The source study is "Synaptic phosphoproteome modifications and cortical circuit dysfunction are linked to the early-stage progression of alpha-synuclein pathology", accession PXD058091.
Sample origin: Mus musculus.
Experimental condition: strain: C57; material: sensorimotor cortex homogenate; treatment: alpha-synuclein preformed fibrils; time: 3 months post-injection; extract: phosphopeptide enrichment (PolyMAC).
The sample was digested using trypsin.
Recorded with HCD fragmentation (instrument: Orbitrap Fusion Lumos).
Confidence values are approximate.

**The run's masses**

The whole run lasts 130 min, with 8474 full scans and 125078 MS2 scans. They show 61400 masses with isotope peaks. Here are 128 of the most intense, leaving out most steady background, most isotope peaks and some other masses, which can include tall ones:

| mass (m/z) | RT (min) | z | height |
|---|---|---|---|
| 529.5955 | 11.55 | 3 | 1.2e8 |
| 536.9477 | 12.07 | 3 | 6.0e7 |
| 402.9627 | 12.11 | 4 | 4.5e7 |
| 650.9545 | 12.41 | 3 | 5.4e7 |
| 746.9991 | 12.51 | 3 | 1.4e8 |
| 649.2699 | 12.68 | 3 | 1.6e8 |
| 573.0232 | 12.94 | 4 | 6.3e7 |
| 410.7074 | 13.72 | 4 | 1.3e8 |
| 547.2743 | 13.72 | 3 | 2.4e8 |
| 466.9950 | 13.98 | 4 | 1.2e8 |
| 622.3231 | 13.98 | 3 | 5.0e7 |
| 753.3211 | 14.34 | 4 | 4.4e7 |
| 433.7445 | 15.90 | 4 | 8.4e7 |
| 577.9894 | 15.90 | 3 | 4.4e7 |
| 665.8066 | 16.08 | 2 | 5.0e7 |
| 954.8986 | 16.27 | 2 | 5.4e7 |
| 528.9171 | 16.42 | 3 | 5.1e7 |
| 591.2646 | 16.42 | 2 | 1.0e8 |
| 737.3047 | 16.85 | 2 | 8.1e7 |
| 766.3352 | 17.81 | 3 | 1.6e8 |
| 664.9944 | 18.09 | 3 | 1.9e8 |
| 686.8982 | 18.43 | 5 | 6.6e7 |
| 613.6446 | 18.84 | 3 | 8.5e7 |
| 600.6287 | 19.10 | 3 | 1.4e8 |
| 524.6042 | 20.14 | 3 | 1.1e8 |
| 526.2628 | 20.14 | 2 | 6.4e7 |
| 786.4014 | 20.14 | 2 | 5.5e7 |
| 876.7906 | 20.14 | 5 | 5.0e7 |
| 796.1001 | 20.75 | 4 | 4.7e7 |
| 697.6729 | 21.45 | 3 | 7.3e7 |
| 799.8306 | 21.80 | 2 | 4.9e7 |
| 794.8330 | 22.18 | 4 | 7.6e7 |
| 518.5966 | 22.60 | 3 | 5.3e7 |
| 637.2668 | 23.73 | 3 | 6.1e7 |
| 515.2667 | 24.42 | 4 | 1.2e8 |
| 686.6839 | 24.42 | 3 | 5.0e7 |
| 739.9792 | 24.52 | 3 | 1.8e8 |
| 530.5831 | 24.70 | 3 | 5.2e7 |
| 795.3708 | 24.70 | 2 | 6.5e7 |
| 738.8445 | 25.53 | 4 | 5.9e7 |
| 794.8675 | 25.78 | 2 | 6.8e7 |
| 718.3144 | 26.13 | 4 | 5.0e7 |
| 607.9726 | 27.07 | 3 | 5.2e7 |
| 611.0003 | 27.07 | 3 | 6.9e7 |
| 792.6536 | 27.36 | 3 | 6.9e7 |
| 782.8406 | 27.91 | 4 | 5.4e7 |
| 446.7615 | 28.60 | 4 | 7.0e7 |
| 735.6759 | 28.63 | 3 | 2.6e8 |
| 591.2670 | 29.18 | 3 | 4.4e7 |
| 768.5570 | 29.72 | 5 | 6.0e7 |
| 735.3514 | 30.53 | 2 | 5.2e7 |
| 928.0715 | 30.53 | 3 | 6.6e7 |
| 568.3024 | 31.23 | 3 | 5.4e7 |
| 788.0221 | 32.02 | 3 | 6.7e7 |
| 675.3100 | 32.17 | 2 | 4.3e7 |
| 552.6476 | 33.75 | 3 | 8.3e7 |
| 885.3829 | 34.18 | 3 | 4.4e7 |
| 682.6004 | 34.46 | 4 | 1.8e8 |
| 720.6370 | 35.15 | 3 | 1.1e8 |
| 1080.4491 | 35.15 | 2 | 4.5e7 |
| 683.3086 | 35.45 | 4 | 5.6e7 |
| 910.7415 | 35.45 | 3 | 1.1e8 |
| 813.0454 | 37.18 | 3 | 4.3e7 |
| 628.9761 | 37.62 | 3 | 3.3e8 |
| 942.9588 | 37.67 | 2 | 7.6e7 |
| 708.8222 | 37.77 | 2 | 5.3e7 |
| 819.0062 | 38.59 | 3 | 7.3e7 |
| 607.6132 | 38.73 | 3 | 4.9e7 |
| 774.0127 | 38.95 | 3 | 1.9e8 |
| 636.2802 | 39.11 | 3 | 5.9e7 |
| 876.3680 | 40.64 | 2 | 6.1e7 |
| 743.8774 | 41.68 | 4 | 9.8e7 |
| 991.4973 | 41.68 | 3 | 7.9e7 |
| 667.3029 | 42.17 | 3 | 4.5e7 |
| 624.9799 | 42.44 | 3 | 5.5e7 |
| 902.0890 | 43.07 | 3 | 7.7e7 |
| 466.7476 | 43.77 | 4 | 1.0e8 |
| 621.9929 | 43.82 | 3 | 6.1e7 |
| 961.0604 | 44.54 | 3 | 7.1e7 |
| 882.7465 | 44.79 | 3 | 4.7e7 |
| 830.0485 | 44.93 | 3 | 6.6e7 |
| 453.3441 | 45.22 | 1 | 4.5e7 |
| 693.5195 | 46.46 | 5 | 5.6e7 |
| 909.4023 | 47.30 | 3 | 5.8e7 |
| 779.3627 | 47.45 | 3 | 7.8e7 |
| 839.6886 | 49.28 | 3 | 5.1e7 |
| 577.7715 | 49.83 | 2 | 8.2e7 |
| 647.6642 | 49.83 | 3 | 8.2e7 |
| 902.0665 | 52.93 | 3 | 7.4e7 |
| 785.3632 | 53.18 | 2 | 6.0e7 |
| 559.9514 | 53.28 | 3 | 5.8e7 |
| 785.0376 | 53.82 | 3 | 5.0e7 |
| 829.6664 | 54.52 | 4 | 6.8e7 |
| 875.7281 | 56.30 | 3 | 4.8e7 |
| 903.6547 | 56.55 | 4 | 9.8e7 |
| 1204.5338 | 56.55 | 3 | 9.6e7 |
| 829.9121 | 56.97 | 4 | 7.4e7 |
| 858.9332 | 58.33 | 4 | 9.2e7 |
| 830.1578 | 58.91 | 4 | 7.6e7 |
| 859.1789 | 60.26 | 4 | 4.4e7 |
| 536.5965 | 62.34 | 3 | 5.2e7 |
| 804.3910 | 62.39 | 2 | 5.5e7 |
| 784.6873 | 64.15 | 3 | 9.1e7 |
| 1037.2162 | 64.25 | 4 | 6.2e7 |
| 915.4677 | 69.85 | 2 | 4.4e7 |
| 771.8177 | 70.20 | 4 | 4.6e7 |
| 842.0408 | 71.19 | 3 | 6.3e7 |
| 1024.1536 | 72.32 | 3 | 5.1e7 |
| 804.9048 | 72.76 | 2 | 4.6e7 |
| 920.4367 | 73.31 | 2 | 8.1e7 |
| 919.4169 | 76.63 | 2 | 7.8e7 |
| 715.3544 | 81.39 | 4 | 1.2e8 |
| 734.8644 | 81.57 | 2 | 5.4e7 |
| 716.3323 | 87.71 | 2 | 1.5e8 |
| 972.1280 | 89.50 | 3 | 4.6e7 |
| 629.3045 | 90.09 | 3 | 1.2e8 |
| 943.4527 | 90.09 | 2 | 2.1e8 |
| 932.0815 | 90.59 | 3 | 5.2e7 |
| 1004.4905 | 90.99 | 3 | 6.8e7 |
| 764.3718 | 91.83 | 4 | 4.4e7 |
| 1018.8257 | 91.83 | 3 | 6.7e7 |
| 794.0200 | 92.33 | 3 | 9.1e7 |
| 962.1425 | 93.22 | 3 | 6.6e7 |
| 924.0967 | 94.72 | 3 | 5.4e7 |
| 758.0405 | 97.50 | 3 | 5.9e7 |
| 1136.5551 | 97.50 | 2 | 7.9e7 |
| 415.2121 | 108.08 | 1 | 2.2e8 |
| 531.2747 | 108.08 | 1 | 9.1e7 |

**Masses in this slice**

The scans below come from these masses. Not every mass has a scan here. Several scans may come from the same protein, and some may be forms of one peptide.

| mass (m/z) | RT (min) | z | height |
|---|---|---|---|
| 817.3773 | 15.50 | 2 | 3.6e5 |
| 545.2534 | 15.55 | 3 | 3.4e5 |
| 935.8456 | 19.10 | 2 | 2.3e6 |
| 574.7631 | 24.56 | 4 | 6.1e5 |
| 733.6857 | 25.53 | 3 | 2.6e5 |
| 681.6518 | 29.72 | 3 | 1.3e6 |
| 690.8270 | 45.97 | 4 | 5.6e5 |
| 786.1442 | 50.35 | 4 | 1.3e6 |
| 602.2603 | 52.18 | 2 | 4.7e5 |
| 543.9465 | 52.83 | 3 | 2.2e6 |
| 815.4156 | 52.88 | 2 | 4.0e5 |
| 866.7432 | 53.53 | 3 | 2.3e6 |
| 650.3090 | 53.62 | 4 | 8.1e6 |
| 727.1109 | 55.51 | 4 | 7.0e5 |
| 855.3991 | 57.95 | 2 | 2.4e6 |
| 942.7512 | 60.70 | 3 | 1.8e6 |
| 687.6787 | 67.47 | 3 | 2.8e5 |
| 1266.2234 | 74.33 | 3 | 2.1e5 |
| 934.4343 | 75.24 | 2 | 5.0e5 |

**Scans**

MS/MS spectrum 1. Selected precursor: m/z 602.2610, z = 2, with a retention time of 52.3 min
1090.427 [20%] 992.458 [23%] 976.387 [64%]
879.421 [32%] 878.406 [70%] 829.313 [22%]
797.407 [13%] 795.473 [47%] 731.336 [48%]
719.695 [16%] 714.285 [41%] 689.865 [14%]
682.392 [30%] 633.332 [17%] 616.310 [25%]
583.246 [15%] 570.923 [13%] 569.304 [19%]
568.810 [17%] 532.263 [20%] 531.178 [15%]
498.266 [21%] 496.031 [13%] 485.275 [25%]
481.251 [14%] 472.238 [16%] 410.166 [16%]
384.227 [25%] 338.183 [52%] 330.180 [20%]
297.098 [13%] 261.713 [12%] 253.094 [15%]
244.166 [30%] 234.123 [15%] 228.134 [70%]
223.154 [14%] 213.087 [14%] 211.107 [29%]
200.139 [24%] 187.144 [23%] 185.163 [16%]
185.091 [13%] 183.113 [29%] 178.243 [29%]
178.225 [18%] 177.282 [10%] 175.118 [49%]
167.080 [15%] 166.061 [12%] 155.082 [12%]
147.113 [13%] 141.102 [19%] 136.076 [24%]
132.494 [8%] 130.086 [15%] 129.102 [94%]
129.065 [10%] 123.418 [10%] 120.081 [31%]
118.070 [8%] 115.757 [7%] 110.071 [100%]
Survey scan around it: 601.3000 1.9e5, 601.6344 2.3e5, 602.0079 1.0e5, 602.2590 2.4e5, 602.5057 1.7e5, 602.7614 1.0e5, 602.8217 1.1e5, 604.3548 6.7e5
Labelled peaks:
147.113  y1 +K
244.166  y2 +P
583.246  y5 +TAS[Phospho]
714.285  y6 +M
829.313  y7 +D
976.387  y8 +F
1090.427  y9 +N
228.134  b2 +LN
129.102  y1-H2O
130.086  y1-NH3
384.227  y4-H3PO4
485.275  y5-H3PO4
616.310  y6-H3PO4
731.336  y7-H3PO4
878.406  y8-H3PO4
992.458  y9-H3PO4
211.107  b2-NH3
200.139  a2
120.081  imm(F)
Top hit: LNFDMTAS[Phospho]PK
Assignment confidence: fairly high, 95%
Close rivals: none in contention
Protein: Protein kinase C binding protein 1 (Zmynd8, Q80Y82)

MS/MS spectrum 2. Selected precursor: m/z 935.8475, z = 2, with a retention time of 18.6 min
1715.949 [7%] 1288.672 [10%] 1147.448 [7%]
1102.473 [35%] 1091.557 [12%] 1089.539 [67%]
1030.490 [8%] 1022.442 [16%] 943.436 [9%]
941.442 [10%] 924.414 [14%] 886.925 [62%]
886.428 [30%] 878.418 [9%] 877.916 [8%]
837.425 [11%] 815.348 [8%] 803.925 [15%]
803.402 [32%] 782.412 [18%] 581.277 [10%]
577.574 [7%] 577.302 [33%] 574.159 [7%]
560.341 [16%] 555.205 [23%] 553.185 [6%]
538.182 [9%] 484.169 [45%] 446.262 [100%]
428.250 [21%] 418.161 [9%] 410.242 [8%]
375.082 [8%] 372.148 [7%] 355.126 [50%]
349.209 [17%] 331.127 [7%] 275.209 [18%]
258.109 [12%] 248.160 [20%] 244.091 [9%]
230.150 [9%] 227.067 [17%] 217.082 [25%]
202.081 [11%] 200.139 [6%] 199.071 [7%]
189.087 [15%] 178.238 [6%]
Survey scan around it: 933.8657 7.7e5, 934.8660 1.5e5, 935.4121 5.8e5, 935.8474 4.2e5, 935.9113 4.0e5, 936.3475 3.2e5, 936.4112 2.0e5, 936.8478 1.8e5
Labelled peaks:
248.160  y2 +TK
349.209  y3 +T
446.262  y4 +P
577.302  y5 +M
803.402  y7 +PE
217.082  b2 +SE
331.127  b3 +N
418.161  b4 +S
230.150  y2-H2O
428.250  y4-H2O
199.071  b2-H2O
189.087  a2
Top hit: SENSS[Phospho]TQSS[Phospho]PEMPTTK
Assignment confidence: very low, 30%
Close rivals: SENSSTQS[Phospho]S[Phospho]PEMPTTK (very low, 30%); SENSST[Phospho]QSS[Phospho]PEMPTTK (very low, 20%); SENSS[Phospho]TQS[Phospho]SPEMPTTK (very low, 10%)
Localization is not certain.
Protein: Rap1 GTPase-activating protein 1 (Rap1gap, A2ALS5)

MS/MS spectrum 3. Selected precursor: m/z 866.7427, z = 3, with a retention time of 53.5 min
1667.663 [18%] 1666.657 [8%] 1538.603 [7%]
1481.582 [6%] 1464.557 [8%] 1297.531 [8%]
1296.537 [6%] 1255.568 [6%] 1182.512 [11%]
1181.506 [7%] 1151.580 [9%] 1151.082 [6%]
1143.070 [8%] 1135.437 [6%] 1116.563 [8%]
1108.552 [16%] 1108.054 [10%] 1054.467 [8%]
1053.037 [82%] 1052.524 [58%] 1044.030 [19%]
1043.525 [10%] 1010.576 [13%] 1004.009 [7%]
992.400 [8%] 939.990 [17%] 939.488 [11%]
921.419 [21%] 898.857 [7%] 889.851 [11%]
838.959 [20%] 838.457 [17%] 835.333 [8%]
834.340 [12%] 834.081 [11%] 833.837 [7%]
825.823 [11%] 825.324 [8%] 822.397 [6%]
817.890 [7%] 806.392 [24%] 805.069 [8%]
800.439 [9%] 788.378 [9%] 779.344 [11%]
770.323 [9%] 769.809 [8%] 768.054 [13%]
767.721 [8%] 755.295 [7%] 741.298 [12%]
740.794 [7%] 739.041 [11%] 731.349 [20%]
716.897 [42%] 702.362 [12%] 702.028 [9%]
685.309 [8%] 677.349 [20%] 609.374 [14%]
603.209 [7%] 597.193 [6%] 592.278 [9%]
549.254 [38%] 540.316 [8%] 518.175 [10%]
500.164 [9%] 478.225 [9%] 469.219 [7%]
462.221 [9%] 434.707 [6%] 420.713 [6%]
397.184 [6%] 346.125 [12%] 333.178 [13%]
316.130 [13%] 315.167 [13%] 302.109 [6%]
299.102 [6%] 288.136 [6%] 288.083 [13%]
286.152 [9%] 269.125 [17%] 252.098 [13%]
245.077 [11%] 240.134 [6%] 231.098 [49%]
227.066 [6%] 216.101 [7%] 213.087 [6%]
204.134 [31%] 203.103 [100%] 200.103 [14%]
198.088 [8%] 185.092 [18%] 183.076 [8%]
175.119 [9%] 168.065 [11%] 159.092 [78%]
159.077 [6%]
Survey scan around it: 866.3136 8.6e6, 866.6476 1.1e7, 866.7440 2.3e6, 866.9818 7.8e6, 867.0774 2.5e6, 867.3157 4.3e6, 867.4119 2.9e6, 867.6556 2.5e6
Labelled peaks:
175.119  y1 +R
800.439  y7
1010.576  y9 +PL
716.897  y12++ +HER
838.457  y14++ +KD
939.488  y16++ +SD
1004.009  y17++ +E
1052.524  y18++ +P
1116.563  y19++ +Q
200.103  b2 +AQ
1043.525  y18-H2O++
1044.030  y18-NH3++
1108.054  y19-NH3++
1151.082  y20-H3PO4++
1255.568  y21-NH3++
183.076  b2-NH3
269.125  b3-H3PO4
397.184  b4-H3PO4
825.324  b8-H3PO4
1667.663  b14-H2O
834.340  b14-H2O++
834.081  p-H3PO4+++
159.092  imm(W)
838.959  y14++ 13C
939.990  y16++ 13C
1108.552  y19-NH3++ 13C
1151.580  y20-H3PO4++ 13C
Top hit: AQS[Phospho]QPESDKDHERPLPALSWAR
Assignment confidence: fairly high, 90%
Close rivals: none in contention
Protein: Membrane-associated phosphatidylinositol transfer protein 3 (Pitpnm3, Q3UHE1)

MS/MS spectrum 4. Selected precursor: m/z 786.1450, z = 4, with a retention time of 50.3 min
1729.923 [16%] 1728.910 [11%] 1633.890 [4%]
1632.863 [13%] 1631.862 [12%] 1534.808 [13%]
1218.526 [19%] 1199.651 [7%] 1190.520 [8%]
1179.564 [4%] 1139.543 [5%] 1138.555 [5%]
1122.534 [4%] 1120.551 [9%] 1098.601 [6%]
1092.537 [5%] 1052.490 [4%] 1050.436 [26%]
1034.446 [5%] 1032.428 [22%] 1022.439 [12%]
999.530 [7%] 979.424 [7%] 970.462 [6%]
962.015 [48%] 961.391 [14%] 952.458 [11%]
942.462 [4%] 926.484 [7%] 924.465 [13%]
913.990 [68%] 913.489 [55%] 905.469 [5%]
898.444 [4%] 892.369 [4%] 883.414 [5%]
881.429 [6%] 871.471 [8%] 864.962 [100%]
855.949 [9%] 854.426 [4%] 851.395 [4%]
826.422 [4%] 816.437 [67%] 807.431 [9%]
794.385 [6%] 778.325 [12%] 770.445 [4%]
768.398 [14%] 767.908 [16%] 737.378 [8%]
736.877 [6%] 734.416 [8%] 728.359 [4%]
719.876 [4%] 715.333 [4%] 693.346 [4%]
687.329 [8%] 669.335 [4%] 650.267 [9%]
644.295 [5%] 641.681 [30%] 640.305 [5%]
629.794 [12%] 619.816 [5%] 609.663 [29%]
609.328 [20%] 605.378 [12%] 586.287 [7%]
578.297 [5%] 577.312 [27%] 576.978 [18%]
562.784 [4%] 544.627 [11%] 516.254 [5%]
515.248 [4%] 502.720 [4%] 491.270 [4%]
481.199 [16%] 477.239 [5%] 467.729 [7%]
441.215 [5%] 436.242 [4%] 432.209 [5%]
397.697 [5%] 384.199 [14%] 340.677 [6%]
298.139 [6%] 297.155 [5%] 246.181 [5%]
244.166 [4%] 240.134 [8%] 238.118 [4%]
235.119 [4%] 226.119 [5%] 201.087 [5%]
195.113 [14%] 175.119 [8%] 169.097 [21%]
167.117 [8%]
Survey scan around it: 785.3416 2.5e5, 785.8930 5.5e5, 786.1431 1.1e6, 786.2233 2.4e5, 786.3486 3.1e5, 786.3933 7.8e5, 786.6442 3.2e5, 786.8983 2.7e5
Labelled peaks:
175.119  y1 +R
605.378  y5
734.416  y6 +E
871.471  y7 +H
436.242  y7++
999.530  y8 +Q
1098.601  y9 +V
1199.651  y10 +T
1534.808  y13 +PTH
767.908  y13++
1631.862  y14 +P
816.437  y14++
544.627  y14+++
1728.910  y15 +P
864.962  y15++
576.978  y15+++
913.489  y16++ +P
609.328  y16+++
962.015  y17++ +P
641.681  y17+++
650.267  b6
778.325  b7 +Q
892.369  b9 +GG
1050.436  b11 +SA
1218.526  b13 +PA
491.270  y8-H2O++
807.431  y14-H2O++
855.949  y15-H2O++
384.199  b4-H3PO4
340.677  b7-H3PO4++
794.385  b9-H3PO4
397.697  b9-H3PO4++
881.429  b10-H3PO4
961.391  b10-H2O
441.215  b10-H3PO4++
481.199  b10-H2O++
952.458  b11-H3PO4
1032.428  b11-H2O
1120.551  b13-H3PO4
1022.439  a11
167.117  int PP-CO
169.097  int AP
195.113  int PP
240.134  int APA
297.155  int PAQ
577.312  y15+++ 13C
609.663  y16+++ 13C
913.990  y16++ 13C
1632.863  y14 13C
1729.923  y15 13C
Top hit: S[Phospho]RSAPAQGGSAPAPPPPPTHTVQHEGFLLR via the M+1 peak
Assignment confidence: low, 55%
Close rivals: SRS[Phospho]APAQGGSAPAPPPPPTHTVQHEGFLLR via the M+1 peak (low, 45%)
Localization is not certain.
Protein: Spectrin beta chain (Sptbn4, Q8VIE5)

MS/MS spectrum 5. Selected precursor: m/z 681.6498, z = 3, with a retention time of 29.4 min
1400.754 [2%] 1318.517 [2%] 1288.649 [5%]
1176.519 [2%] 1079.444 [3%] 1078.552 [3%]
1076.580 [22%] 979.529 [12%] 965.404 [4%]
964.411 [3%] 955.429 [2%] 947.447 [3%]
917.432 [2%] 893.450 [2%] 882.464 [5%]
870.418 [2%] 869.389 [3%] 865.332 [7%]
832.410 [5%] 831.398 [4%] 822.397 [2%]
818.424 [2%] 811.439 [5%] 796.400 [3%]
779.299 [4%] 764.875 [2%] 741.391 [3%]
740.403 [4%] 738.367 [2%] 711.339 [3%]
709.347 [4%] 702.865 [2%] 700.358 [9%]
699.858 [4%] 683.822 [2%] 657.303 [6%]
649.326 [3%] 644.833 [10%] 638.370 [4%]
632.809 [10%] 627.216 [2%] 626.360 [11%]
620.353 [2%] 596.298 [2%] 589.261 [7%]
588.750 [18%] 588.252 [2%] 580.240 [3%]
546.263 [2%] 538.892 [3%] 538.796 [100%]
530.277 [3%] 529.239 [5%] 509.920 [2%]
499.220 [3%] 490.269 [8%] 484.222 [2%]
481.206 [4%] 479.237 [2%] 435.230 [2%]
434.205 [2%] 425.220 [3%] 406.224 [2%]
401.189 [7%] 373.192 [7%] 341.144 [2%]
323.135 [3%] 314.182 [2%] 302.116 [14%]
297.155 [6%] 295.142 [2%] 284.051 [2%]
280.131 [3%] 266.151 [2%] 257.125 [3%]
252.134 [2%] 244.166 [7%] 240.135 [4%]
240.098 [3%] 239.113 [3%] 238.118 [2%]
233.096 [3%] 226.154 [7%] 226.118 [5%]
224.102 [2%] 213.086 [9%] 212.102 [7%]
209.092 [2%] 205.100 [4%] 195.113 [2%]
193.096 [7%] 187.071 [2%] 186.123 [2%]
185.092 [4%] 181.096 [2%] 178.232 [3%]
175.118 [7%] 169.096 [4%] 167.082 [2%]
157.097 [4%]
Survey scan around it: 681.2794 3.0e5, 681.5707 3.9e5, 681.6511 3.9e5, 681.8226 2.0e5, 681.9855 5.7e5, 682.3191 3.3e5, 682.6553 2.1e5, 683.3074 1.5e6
Labelled peaks:
175.118  y1 +R
626.360  y5
740.403  y6 +N
811.439  y7 +A
406.224  y7++
979.529  y9 +PA
490.269  y9++
1076.580  y10 +P
538.796  y10++
1288.649  y12 +PD
644.833  y12++
233.096  b2 +TM
627.216  b5 +S[Phospho]VQ
530.277  y10-NH3++
699.858  y13-H2O++
302.116  b3-H3PO4
529.239  b5-H3PO4
657.303  b6-H3PO4
205.100  a2
169.096  int PA
185.092  int PD-CO
195.113  int PP
212.102  int NP
213.086  int PD
226.118  int QP
226.154  int PK
240.135  int PAA
257.125  int QQ
266.151  int PPA
341.144  int QPD
Top hit: TMS[Phospho]VQQPDPPAANPKPER
Assignment confidence: fairly high, 90%
Close rivals: T[Phospho]MSVQQPDPPAANPKPER (very low, 5%)
Localization is not certain.
Protein: Membrane-associated phosphatidylinositol transfer protein 3 (Pitpnm3, Q3UHE1)

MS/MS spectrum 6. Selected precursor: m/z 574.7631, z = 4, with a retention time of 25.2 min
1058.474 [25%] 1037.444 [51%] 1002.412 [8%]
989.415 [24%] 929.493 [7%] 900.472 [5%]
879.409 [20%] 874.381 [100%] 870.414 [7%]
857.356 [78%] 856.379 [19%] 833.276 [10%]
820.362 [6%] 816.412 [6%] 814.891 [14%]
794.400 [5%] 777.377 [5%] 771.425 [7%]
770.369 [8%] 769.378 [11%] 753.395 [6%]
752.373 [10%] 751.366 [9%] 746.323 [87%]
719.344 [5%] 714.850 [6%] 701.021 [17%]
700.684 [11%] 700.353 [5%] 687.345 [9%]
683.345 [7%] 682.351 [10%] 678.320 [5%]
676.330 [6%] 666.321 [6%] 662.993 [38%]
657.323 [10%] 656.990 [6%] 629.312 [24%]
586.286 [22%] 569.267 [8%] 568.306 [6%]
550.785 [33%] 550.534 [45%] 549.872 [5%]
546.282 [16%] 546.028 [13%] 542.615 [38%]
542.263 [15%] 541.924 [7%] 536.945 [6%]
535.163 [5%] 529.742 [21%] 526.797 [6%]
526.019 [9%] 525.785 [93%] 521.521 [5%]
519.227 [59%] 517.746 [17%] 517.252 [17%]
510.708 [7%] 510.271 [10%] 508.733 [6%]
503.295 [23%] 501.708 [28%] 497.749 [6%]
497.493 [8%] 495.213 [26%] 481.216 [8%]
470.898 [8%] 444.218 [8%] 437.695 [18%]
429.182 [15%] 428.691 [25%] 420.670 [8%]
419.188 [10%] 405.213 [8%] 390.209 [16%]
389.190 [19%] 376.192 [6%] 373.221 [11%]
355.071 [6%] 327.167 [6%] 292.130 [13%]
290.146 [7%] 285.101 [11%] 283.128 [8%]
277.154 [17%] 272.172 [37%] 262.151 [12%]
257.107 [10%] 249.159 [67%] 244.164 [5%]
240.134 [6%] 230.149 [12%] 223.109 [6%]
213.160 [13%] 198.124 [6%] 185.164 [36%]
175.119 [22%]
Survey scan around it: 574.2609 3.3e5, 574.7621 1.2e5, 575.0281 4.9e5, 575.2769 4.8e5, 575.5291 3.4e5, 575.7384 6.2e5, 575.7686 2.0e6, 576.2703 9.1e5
Labelled peaks: no assignments
Top hit: no confident match

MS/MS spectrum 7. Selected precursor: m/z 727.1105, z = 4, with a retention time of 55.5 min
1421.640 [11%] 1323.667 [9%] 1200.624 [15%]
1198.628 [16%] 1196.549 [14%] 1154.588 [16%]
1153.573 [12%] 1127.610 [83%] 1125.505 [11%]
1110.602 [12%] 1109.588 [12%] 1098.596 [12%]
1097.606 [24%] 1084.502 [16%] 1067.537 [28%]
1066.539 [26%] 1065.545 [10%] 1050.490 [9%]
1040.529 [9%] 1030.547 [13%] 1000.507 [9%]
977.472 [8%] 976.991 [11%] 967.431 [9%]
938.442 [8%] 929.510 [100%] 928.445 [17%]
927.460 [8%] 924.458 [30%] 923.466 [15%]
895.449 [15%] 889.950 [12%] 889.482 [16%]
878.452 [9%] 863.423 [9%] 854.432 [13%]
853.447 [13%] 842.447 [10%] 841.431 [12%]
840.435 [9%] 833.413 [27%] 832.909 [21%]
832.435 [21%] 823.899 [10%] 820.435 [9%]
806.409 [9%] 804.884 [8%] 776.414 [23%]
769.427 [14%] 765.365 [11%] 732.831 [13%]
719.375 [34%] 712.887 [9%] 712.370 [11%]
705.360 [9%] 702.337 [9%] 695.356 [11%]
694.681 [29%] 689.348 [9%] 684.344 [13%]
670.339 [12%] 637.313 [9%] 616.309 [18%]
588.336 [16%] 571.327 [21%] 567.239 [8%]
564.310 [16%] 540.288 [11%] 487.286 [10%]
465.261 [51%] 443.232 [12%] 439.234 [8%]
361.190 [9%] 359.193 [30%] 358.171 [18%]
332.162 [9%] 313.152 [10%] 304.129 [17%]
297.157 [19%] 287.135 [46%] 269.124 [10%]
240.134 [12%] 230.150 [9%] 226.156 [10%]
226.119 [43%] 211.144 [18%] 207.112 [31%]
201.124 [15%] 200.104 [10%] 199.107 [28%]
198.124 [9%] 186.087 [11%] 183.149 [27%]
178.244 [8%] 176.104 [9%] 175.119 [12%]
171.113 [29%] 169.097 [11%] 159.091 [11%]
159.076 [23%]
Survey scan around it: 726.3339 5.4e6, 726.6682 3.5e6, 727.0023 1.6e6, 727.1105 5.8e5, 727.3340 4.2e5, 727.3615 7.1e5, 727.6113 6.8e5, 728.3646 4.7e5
Labelled peaks:
359.193  y3 +PDK
487.286  y4 +K
588.336  y5 +T
719.375  y6 +M
929.510  y8 +PI
465.261  y8++
1030.547  y9 +T
1127.610  y10 +P
564.310  y10++
159.076  b2 +TG
287.135  b3 +Q
358.171  b4 +A
702.337  b8
938.442  b19++
1109.588  y10-H2O
820.435  y15-H3PO4++
269.124  b3-H2O
732.831  b15-H2O++
297.157  int PQA
361.190  int MTK
443.232  int TPIM
540.288  int PTPIM
571.327  int PIMTK
Top hit: TGQAGSLSGSPKPFS[Phospho]PQAPTPIMTKPDK
Assignment confidence: medium, 70%
Close rivals: TGQAGSLSGS[Phospho]PKPFSPQAPTPIMTKPDK (very low, 15%); none of these (very low, 15%)
Localization is not certain.
Protein: Protein kinase C binding protein 1 (Zmynd8, Q80Y82)

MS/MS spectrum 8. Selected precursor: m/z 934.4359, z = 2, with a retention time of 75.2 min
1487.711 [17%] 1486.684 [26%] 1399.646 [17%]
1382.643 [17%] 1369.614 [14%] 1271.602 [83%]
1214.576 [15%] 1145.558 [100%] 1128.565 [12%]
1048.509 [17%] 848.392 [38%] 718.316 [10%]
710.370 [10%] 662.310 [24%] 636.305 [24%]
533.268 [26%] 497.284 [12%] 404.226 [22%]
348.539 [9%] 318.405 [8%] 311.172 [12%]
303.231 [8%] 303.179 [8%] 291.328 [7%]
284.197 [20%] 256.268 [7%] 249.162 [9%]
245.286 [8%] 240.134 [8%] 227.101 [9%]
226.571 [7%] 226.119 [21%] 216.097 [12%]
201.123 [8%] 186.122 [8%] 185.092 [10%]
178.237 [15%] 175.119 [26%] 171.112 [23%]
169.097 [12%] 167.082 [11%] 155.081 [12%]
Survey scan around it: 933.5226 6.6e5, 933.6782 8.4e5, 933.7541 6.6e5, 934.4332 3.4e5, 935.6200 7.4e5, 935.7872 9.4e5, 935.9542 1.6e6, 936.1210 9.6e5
Labelled peaks:
175.119  y1 +R
303.179  y2 +Q
404.226  y3 +T
533.268  y4 +E
662.310  y5 +E
848.392  y6 +W
1048.509  y8 +LS
1145.558  y9 +P
171.112  b2 +GL
284.197  b3 +L
1214.576  y10-H3PO4
1271.602  y11-H3PO4
636.305  y11-H3PO4++
1486.684  y13-H3PO4
201.123  int LS
216.097  int SQ
Top hit: GLLSQGS[Phospho]PLSWEETQR
Assignment confidence: high, 99%
Close rivals: none in contention
Protein: Glutamate--cysteine ligase catalytic subunit (Gclc, P97494)

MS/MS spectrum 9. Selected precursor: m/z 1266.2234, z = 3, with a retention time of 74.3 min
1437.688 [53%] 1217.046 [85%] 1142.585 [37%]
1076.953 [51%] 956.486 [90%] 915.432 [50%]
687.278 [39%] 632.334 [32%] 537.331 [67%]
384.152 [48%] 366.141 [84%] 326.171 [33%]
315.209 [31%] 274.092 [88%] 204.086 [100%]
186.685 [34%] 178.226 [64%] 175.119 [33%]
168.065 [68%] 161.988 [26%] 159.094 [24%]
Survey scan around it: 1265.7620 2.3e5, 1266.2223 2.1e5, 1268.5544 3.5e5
Labelled peaks:
175.119  y1 +R
537.331  y4 +PHK
956.486  y9
1142.585  y11 +SV
915.432  y18++
1437.688  y28++
Top hit: SSSSAS[Phospho]SFTSVVEETEGVDGDDTGLESVSSSGTPHKR via the M+1 peak
Assignment confidence: very low, 10%
Close rivals: SSSS[Phospho]ASSFTSVVEETEGVDGDDTGLESVSSSGTPHKR via the M+1 peak (very low, 5%); SSSSASS[Phospho]FTSVVEETEGVDGDDTGLESVSSSGTPHKR via the M+1 peak (very low, 5%); S[Phospho]SSSASSFTSVVEETEGVDGDDTGLESVSSSGTPHKR via the M+1 peak (very low, 5%); none of these (medium, 75%)
Localization is not certain.
Protein: Rap1 GTPase-activating protein 1 (Rap1gap, A2ALS5), if the peptide is right

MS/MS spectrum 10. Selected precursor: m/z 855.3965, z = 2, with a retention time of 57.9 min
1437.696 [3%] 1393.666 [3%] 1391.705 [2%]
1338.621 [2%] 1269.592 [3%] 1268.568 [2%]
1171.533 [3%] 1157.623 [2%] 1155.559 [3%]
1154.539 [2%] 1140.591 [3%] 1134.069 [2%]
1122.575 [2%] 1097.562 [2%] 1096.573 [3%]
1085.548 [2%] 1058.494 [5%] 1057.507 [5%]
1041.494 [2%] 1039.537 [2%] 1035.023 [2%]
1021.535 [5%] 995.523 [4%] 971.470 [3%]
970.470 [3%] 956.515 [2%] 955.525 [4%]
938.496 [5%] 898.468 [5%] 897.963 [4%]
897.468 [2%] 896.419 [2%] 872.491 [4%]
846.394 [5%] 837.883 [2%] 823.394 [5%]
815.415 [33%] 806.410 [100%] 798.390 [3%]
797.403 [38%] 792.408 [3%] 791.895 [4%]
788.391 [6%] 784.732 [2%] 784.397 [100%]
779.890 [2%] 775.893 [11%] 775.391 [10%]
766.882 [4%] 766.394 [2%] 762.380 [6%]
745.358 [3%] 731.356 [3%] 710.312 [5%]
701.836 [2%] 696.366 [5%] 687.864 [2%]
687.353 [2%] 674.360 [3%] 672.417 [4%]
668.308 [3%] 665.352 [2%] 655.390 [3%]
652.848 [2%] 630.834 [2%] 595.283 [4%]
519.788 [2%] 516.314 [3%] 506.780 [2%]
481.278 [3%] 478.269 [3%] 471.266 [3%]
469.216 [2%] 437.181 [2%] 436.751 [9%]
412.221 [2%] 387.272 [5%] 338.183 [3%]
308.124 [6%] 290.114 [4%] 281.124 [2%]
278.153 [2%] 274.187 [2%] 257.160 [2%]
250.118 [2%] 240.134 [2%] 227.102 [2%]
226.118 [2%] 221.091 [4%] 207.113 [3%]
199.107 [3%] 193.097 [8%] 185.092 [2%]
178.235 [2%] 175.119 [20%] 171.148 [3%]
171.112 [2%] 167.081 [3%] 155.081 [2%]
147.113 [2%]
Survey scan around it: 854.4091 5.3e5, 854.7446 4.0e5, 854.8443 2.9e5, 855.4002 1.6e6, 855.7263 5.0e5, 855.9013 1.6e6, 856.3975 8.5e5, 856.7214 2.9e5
Labelled peaks:
175.119  y1 +R
274.187  y2 +V
387.272  y3 +I
516.314  y4 +E
672.417  y5 +R
872.491  y7 +AE
436.751  y7++
701.836  y11++
745.358  y12++ +S
221.091  b2 +GY
308.124  b3 +S
257.160  y2-NH3
655.390  y5-NH3
955.525  y8-H3PO4
478.269  y8-H3PO4++
1157.623  y10-H3PO4
652.848  y11-H3PO4++
696.366  y12-H3PO4++
290.114  b3-H2O
437.181  b4-H2O
1338.621  b12-H3PO4
1437.696  b13-H3PO4
193.097  a2
806.410  p-H3PO4++
846.394  p-H2O++
Top hit: GYSFTTT[Phospho]AEREIVR
Assignment confidence: medium, 75%
Close rivals: GYSFT[Phospho]TTAEREIVR (very low, 15%); GYSFTT[Phospho]TAEREIVR (very low, 10%)
Localization is not certain.
Protein: Actin, cytoplasmic 2 (Actg1, P63260) (or a close relative)

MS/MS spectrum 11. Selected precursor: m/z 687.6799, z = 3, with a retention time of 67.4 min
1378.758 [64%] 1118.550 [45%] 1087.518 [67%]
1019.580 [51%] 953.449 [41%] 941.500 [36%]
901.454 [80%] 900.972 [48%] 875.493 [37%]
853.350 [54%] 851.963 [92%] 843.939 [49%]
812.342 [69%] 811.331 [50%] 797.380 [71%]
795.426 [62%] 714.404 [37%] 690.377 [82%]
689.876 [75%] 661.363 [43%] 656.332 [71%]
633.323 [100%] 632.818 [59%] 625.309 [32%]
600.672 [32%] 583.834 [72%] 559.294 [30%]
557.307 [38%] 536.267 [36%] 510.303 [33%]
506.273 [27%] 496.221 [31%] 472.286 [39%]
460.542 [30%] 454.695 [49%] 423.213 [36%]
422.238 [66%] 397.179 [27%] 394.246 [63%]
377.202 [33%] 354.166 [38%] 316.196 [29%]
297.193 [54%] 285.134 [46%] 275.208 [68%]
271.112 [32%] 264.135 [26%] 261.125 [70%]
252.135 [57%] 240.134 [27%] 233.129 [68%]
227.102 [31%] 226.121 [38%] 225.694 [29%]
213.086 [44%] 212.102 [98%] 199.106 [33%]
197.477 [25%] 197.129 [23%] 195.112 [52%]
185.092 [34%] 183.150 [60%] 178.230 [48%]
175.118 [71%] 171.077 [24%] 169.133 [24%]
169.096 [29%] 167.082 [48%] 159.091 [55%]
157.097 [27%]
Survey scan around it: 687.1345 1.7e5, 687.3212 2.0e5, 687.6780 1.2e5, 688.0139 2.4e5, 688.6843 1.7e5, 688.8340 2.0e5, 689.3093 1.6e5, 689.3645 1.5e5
Labelled peaks:
275.208  y2 +KK
559.294  y9++
632.818  y10++ +F
843.939  y14++
900.972  y16++ +GG
633.323  y17+++ +P
261.125  b2 +YP
797.380  b8
1019.580  y9-H3PO4
510.303  y9-H3PO4++
583.834  y10-H3PO4++
1378.758  y12-H3PO4
689.876  y12-H3PO4++
851.963  y16-H3PO4++
233.129  a2
212.102  int PGG
422.238  int PGGPL
690.377  y12-H3PO4++ 13C
Top hit: YPGGPLPDFPNHS[Phospho]LTLKK
Assignment confidence: medium, 75%
Close rivals: YPGGPLPDFPNHSLT[Phospho]LKK (very low, 15%)
Localization is not certain.
Protein: Adhesion G protein-coupled receptor B1 (Adgrb1, Q3UHD1)

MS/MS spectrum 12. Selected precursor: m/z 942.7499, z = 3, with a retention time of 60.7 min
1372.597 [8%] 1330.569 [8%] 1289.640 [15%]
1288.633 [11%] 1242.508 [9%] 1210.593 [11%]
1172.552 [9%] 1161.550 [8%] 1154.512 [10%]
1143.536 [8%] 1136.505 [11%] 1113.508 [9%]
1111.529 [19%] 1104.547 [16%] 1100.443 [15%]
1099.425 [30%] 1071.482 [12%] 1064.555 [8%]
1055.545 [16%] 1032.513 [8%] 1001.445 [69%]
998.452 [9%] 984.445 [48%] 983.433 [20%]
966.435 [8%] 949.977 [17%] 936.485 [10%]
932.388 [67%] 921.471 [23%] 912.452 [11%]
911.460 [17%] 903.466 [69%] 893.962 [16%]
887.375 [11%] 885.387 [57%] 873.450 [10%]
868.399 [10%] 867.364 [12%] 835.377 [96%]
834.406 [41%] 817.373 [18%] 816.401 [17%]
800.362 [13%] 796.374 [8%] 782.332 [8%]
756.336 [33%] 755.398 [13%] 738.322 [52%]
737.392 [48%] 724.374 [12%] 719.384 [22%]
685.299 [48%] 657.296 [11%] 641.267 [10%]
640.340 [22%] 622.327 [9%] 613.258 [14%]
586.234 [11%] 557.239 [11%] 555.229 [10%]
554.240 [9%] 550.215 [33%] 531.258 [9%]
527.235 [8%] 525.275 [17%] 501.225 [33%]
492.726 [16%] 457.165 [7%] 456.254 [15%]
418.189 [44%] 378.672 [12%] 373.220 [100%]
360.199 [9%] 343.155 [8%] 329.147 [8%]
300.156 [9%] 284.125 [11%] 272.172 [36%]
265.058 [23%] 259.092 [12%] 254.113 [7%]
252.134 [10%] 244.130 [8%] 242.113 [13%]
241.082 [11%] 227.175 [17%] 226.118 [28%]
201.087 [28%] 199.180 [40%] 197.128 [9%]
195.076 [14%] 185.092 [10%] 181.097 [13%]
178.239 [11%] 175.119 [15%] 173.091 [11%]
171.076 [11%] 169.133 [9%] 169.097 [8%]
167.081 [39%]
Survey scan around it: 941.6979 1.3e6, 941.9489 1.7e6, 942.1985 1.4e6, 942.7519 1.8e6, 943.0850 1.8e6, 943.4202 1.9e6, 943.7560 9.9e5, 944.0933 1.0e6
Labelled peaks:
175.119  y1 +R
373.220  y3 +PT
554.240  y4 +T[Phospho]
641.267  y5 +S
738.322  y6 +P
835.377  y7 +P
418.189  y7++
1099.425  y9 +PS[Phospho]
550.215  y9++
867.364  y24+++
227.175  b2 +LL
911.460  b9
456.254  y4-H3PO4
640.340  y6-H3PO4
737.392  y7-H3PO4
1001.445  y9-H3PO4
501.225  y9-H3PO4++
1330.569  y12-H3PO4
199.180  a2
242.113  int SGP
300.156  int VAE
329.147  int PSSG
557.239  int PC[Carbamidomethyl]VAE
586.234  int PSSGPC[Carbamidomethyl]
Top hit: LLPSSGPC[Carbamidomethyl]VAEVSTAEEPS[Phospho]PPST[Phospho]PTR
Assignment confidence: fairly high, 85%
Close rivals: none of these (very low, 15%)
Protein: Zinc finger ZZ-type and EF-hand domain-containing protein 1 (Zzef1, Q5SSH7)

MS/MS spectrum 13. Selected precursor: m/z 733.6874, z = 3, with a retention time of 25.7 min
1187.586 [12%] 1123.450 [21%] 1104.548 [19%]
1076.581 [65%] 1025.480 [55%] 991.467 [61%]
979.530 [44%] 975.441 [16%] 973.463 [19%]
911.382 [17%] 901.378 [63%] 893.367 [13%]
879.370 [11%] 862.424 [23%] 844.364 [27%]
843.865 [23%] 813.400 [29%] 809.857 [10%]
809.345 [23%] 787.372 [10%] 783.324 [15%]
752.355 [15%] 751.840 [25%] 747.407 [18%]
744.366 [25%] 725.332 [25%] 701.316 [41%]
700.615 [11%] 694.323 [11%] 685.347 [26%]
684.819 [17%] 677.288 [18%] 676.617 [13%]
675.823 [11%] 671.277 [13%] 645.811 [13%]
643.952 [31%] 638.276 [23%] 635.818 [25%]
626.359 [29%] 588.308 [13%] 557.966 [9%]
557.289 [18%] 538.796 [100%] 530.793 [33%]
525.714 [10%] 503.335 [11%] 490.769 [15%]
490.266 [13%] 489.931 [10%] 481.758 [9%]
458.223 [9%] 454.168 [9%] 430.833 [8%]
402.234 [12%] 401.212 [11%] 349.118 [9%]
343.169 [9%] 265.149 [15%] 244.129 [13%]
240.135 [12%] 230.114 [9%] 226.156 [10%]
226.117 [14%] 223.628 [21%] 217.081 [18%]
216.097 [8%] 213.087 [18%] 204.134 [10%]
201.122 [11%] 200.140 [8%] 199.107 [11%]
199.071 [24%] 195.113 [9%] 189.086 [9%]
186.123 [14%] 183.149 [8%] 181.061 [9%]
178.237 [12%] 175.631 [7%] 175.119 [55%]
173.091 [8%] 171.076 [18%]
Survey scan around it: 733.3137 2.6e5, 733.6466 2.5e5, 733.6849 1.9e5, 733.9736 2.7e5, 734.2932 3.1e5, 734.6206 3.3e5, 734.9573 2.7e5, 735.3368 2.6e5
Against scan 5, this peptide measures about 156.11 Da heavier. Shared peaks include that scan's y1, y5, y9, y9++, y10 and y10++. Shifted by that mass: scan 5's b5 to 783.324 (b6 here).
Labelled peaks:
175.119  y1 +R
401.212  y3 +PE
626.359  y5 +PK
979.530  y9
490.266  y9++
1076.581  y10 +P
538.796  y10++
783.324  b6
911.382  b7 +Q
1123.450  b9 +PD
481.758  y9-NH3++
635.818  y12-H2O++
458.223  b4-H3PO4
557.289  b5-H3PO4
685.347  b6-H3PO4
343.169  b6-H3PO4++
813.400  b7-H3PO4
893.367  b7-H2O
1025.480  b9-H3PO4
645.811  b12-H3PO4++
240.135  int PAA
490.769  y9++ 13C
Top hit: RTMS[Phospho]VQQPDPPAANPKPER
Assignment confidence: medium, 70%
Close rivals: RT[Phospho]MSVQQPDPPAANPKPER (very low, 25%)
Localization is not certain.
Protein: Membrane-associated phosphatidylinositol transfer protein 3 (Pitpnm3, Q3UHE1)

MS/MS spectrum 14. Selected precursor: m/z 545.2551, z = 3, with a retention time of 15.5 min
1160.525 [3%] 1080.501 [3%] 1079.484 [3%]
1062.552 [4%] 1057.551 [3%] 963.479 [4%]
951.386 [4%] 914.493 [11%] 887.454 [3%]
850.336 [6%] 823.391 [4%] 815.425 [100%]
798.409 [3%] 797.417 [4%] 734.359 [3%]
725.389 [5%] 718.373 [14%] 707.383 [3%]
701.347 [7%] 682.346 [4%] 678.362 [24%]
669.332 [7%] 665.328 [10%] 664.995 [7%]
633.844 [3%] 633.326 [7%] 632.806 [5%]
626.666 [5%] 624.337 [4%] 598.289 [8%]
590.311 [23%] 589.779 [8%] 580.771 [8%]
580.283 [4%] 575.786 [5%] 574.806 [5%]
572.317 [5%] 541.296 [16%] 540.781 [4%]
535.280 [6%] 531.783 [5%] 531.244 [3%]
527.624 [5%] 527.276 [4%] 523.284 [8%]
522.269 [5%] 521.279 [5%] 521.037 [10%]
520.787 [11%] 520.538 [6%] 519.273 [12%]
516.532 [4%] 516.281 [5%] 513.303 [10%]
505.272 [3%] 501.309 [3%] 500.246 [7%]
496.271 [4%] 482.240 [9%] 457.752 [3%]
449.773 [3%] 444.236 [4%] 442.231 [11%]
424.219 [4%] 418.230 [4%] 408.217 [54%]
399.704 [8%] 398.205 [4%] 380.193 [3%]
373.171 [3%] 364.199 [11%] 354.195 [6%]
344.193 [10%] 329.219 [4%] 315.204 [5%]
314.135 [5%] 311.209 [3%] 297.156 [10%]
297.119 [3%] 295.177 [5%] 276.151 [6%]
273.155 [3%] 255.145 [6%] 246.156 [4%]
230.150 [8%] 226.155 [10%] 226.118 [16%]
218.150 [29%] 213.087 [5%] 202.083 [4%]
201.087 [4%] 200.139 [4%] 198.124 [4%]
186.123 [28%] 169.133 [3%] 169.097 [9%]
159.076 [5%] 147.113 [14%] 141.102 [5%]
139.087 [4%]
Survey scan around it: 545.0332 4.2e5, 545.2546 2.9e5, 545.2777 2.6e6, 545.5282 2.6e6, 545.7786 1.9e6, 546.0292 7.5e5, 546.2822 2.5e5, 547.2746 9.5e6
Labelled peaks:
147.113  y1 +K
218.150  y2 +A
315.204  y3 +P
513.303  y5 +PT
725.389  y7 +PD
535.280  y10++ +SEK
202.083  b2 +SN
200.139  y2-H2O
496.271  y5-NH3
624.337  y12-H2O++
Top hit: SNS[Phospho]PVSEKPDPTPAK
Assignment confidence: fairly high, 85%
Close rivals: none of these (very low, 15%)
Protein: Protein kinase C binding protein 1 (Zmynd8, Q80Y82)

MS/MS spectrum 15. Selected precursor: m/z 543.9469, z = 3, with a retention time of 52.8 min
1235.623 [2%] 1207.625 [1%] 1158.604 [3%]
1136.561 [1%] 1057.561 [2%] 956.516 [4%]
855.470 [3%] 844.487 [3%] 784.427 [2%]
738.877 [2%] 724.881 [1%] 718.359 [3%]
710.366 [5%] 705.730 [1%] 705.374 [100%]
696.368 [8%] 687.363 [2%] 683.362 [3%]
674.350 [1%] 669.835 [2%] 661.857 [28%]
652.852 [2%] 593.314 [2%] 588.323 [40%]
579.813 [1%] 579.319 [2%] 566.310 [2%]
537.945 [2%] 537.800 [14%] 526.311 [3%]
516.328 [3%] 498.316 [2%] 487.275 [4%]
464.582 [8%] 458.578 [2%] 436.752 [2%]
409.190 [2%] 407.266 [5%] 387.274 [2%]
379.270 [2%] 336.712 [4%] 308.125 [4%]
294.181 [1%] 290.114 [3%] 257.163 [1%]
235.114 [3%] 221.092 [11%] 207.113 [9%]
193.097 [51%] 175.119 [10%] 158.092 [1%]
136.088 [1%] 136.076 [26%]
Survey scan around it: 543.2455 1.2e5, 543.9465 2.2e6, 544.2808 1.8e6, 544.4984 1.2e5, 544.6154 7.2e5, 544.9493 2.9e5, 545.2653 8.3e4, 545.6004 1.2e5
Labelled peaks:
175.119  y1 +R
387.274  y3 +IV
336.712  y5++ +RE
436.752  y7++ +AE
487.275  y8++ +T
537.800  y9++ +T
588.323  y10++ +T
661.857  y11++ +F
705.374  y12++ +S
221.092  b2 +GY
308.125  b3 +S
158.092  y1-NH3
257.163  y2-NH3
784.427  y6-NH3
855.470  y7-NH3
956.516  y8-NH3
1057.561  y9-NH3
1158.604  y10-NH3
579.319  y10-H2O++
579.813  y10-NH3++
652.852  y11-H2O++
696.368  y12-H2O++
290.114  b3-H2O
193.097  a2
537.945  p-H2O+++
136.076  imm(Y)
Top hit: GYSFTTTAEREIVR
Assignment confidence: high, 99%
Close rivals: none in contention
Protein: Actin, cytoplasmic 2 (Actg1, P63260) (or a close relative)

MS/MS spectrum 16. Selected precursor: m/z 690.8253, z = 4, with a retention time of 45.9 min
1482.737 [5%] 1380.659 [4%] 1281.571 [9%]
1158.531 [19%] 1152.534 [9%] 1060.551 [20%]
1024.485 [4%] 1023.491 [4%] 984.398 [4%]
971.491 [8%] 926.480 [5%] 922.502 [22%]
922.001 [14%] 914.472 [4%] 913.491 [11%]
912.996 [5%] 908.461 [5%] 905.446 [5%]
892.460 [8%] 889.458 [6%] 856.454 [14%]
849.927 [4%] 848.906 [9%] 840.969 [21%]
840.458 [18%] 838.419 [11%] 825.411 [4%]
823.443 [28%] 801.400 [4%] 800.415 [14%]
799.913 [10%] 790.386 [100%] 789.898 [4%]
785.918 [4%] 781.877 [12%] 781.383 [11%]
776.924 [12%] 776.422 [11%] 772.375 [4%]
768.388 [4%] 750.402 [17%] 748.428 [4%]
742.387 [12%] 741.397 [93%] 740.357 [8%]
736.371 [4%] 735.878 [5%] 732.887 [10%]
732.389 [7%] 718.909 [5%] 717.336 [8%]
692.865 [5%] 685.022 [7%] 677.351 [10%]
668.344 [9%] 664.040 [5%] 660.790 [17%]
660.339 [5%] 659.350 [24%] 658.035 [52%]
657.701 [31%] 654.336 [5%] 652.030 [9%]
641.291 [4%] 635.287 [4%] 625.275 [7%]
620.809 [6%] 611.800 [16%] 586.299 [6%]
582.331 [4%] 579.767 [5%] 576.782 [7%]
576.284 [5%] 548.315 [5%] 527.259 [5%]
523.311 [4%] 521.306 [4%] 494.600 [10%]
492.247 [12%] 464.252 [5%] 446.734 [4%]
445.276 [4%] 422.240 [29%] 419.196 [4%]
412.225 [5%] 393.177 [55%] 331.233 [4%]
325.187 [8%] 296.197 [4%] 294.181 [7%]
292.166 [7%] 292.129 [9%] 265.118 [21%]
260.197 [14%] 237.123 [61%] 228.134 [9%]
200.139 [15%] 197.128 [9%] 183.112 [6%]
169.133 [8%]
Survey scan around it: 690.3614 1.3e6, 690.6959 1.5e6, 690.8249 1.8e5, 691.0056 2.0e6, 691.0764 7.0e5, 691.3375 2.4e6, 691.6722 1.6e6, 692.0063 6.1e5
Labelled peaks:
548.315  y5
748.428  y7 +SL
908.461  y8 +C[Carbamidomethyl]
1023.491  y9 +D
1152.534  y10 +E
789.898  y14++
838.419  y15++ +P
984.398  b9
1281.571  b12 +TPV
641.291  b12++
1380.659  b13 +V
740.357  b14++ +V
781.383  y14-NH3++
228.134  b5-H3PO4++
Top hit: KGSIS[Phospho]STQDTPVVVEEDC[Carbamidomethyl]SLASSKR
Assignment confidence: very low, 30%
Close rivals: KGS[Phospho]ISSTQDTPVVVEEDC[Carbamidomethyl]SLASSKR (very low, 25%); KGSISS[Phospho]TQDTPVVVEEDC[Carbamidomethyl]SLASSKR (very low, 10%); KGSISSTQDT[Phospho]PVVVEEDC[Carbamidomethyl]SLASSKR (very low, 10%); none of these (very low, 25%)
Localization is not certain.
Protein: Membrane-associated phosphatidylinositol transfer protein 3 (Pitpnm3, Q3UHE1)

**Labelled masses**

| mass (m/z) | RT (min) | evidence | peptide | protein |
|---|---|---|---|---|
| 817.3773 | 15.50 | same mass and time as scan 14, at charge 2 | SNS[Phospho]PVSEKPDPTPAK | Zmynd8 |
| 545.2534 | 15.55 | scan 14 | SNS[Phospho]PVSEKPDPTPAK | Zmynd8 |
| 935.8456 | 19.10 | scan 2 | SENSS[Phospho]TQSS[Phospho]PEMPTTK (site uncertain) | Rap1gap |
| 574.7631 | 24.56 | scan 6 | unassigned | - |
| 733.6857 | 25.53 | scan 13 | RTMS[Phospho]VQQPDPPAANPKPER (site uncertain) | Pitpnm3 |
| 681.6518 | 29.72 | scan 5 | TMS[Phospho]VQQPDPPAANPKPER (site uncertain) | Pitpnm3 |
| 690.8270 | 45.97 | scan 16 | KGSIS[Phospho]STQDTPVVVEEDC[Carbamidomethyl]SLASSKR (site uncertain) | Pitpnm3 |
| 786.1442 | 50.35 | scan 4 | S[Phospho]RSAPAQGGSAPAPPPPPTHTVQHEGFLLR via the M+1 peak (site uncertain) | Sptbn4 |
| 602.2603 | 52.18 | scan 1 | LNFDMTAS[Phospho]PK | Zmynd8 |
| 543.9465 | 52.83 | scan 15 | GYSFTTTAEREIVR | Actg1 (or a close relative) |
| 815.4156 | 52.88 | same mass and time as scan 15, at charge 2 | GYSFTTTAEREIVR | Actg1 (or a close relative) |
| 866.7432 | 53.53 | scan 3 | AQS[Phospho]QPESDKDHERPLPALSWAR | Pitpnm3 |
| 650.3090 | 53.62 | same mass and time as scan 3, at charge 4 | AQS[Phospho]QPESDKDHERPLPALSWAR | Pitpnm3 |
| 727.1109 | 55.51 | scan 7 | TGQAGSLSGSPKPFS[Phospho]PQAPTPIMTKPDK (site uncertain) | Zmynd8 |
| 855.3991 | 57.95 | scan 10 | GYSFTTT[Phospho]AEREIVR (site uncertain) | Actg1 (or a close relative) |
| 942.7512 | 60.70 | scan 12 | LLPSSGPC[Carbamidomethyl]VAEVSTAEEPS[Phospho]PPST[Phospho]PTR | Zzef1 |
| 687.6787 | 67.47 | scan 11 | YPGGPLPDFPNHS[Phospho]LTLKK (site uncertain) | Adgrb1 |
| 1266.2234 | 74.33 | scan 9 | SSSSAS[Phospho]SFTSVVEETEGVDGDDTGLESVSSSGTPHKR via the M+1 peak (only a guess) | Rap1gap, if the peptide is right |
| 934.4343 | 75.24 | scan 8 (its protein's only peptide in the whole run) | GLLSQGS[Phospho]PLSWEETQR | Gclc (rests on one peptide) |

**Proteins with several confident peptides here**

- Scans 1, 7 and 14: 3 peptides of Protein kinase C binding protein 1 (Zmynd8, Q80Y82). These scans cover residues 423-432, 505-532 and 676-690 of its 1255 residues.
- Scans 3, 5, 13 and 16: 4 peptides of Membrane-associated phosphatidylinositol transfer protein 3 (Pitpnm3, Q3UHE1). These scans cover residues 293-317 and 925-965 of its 974 residues.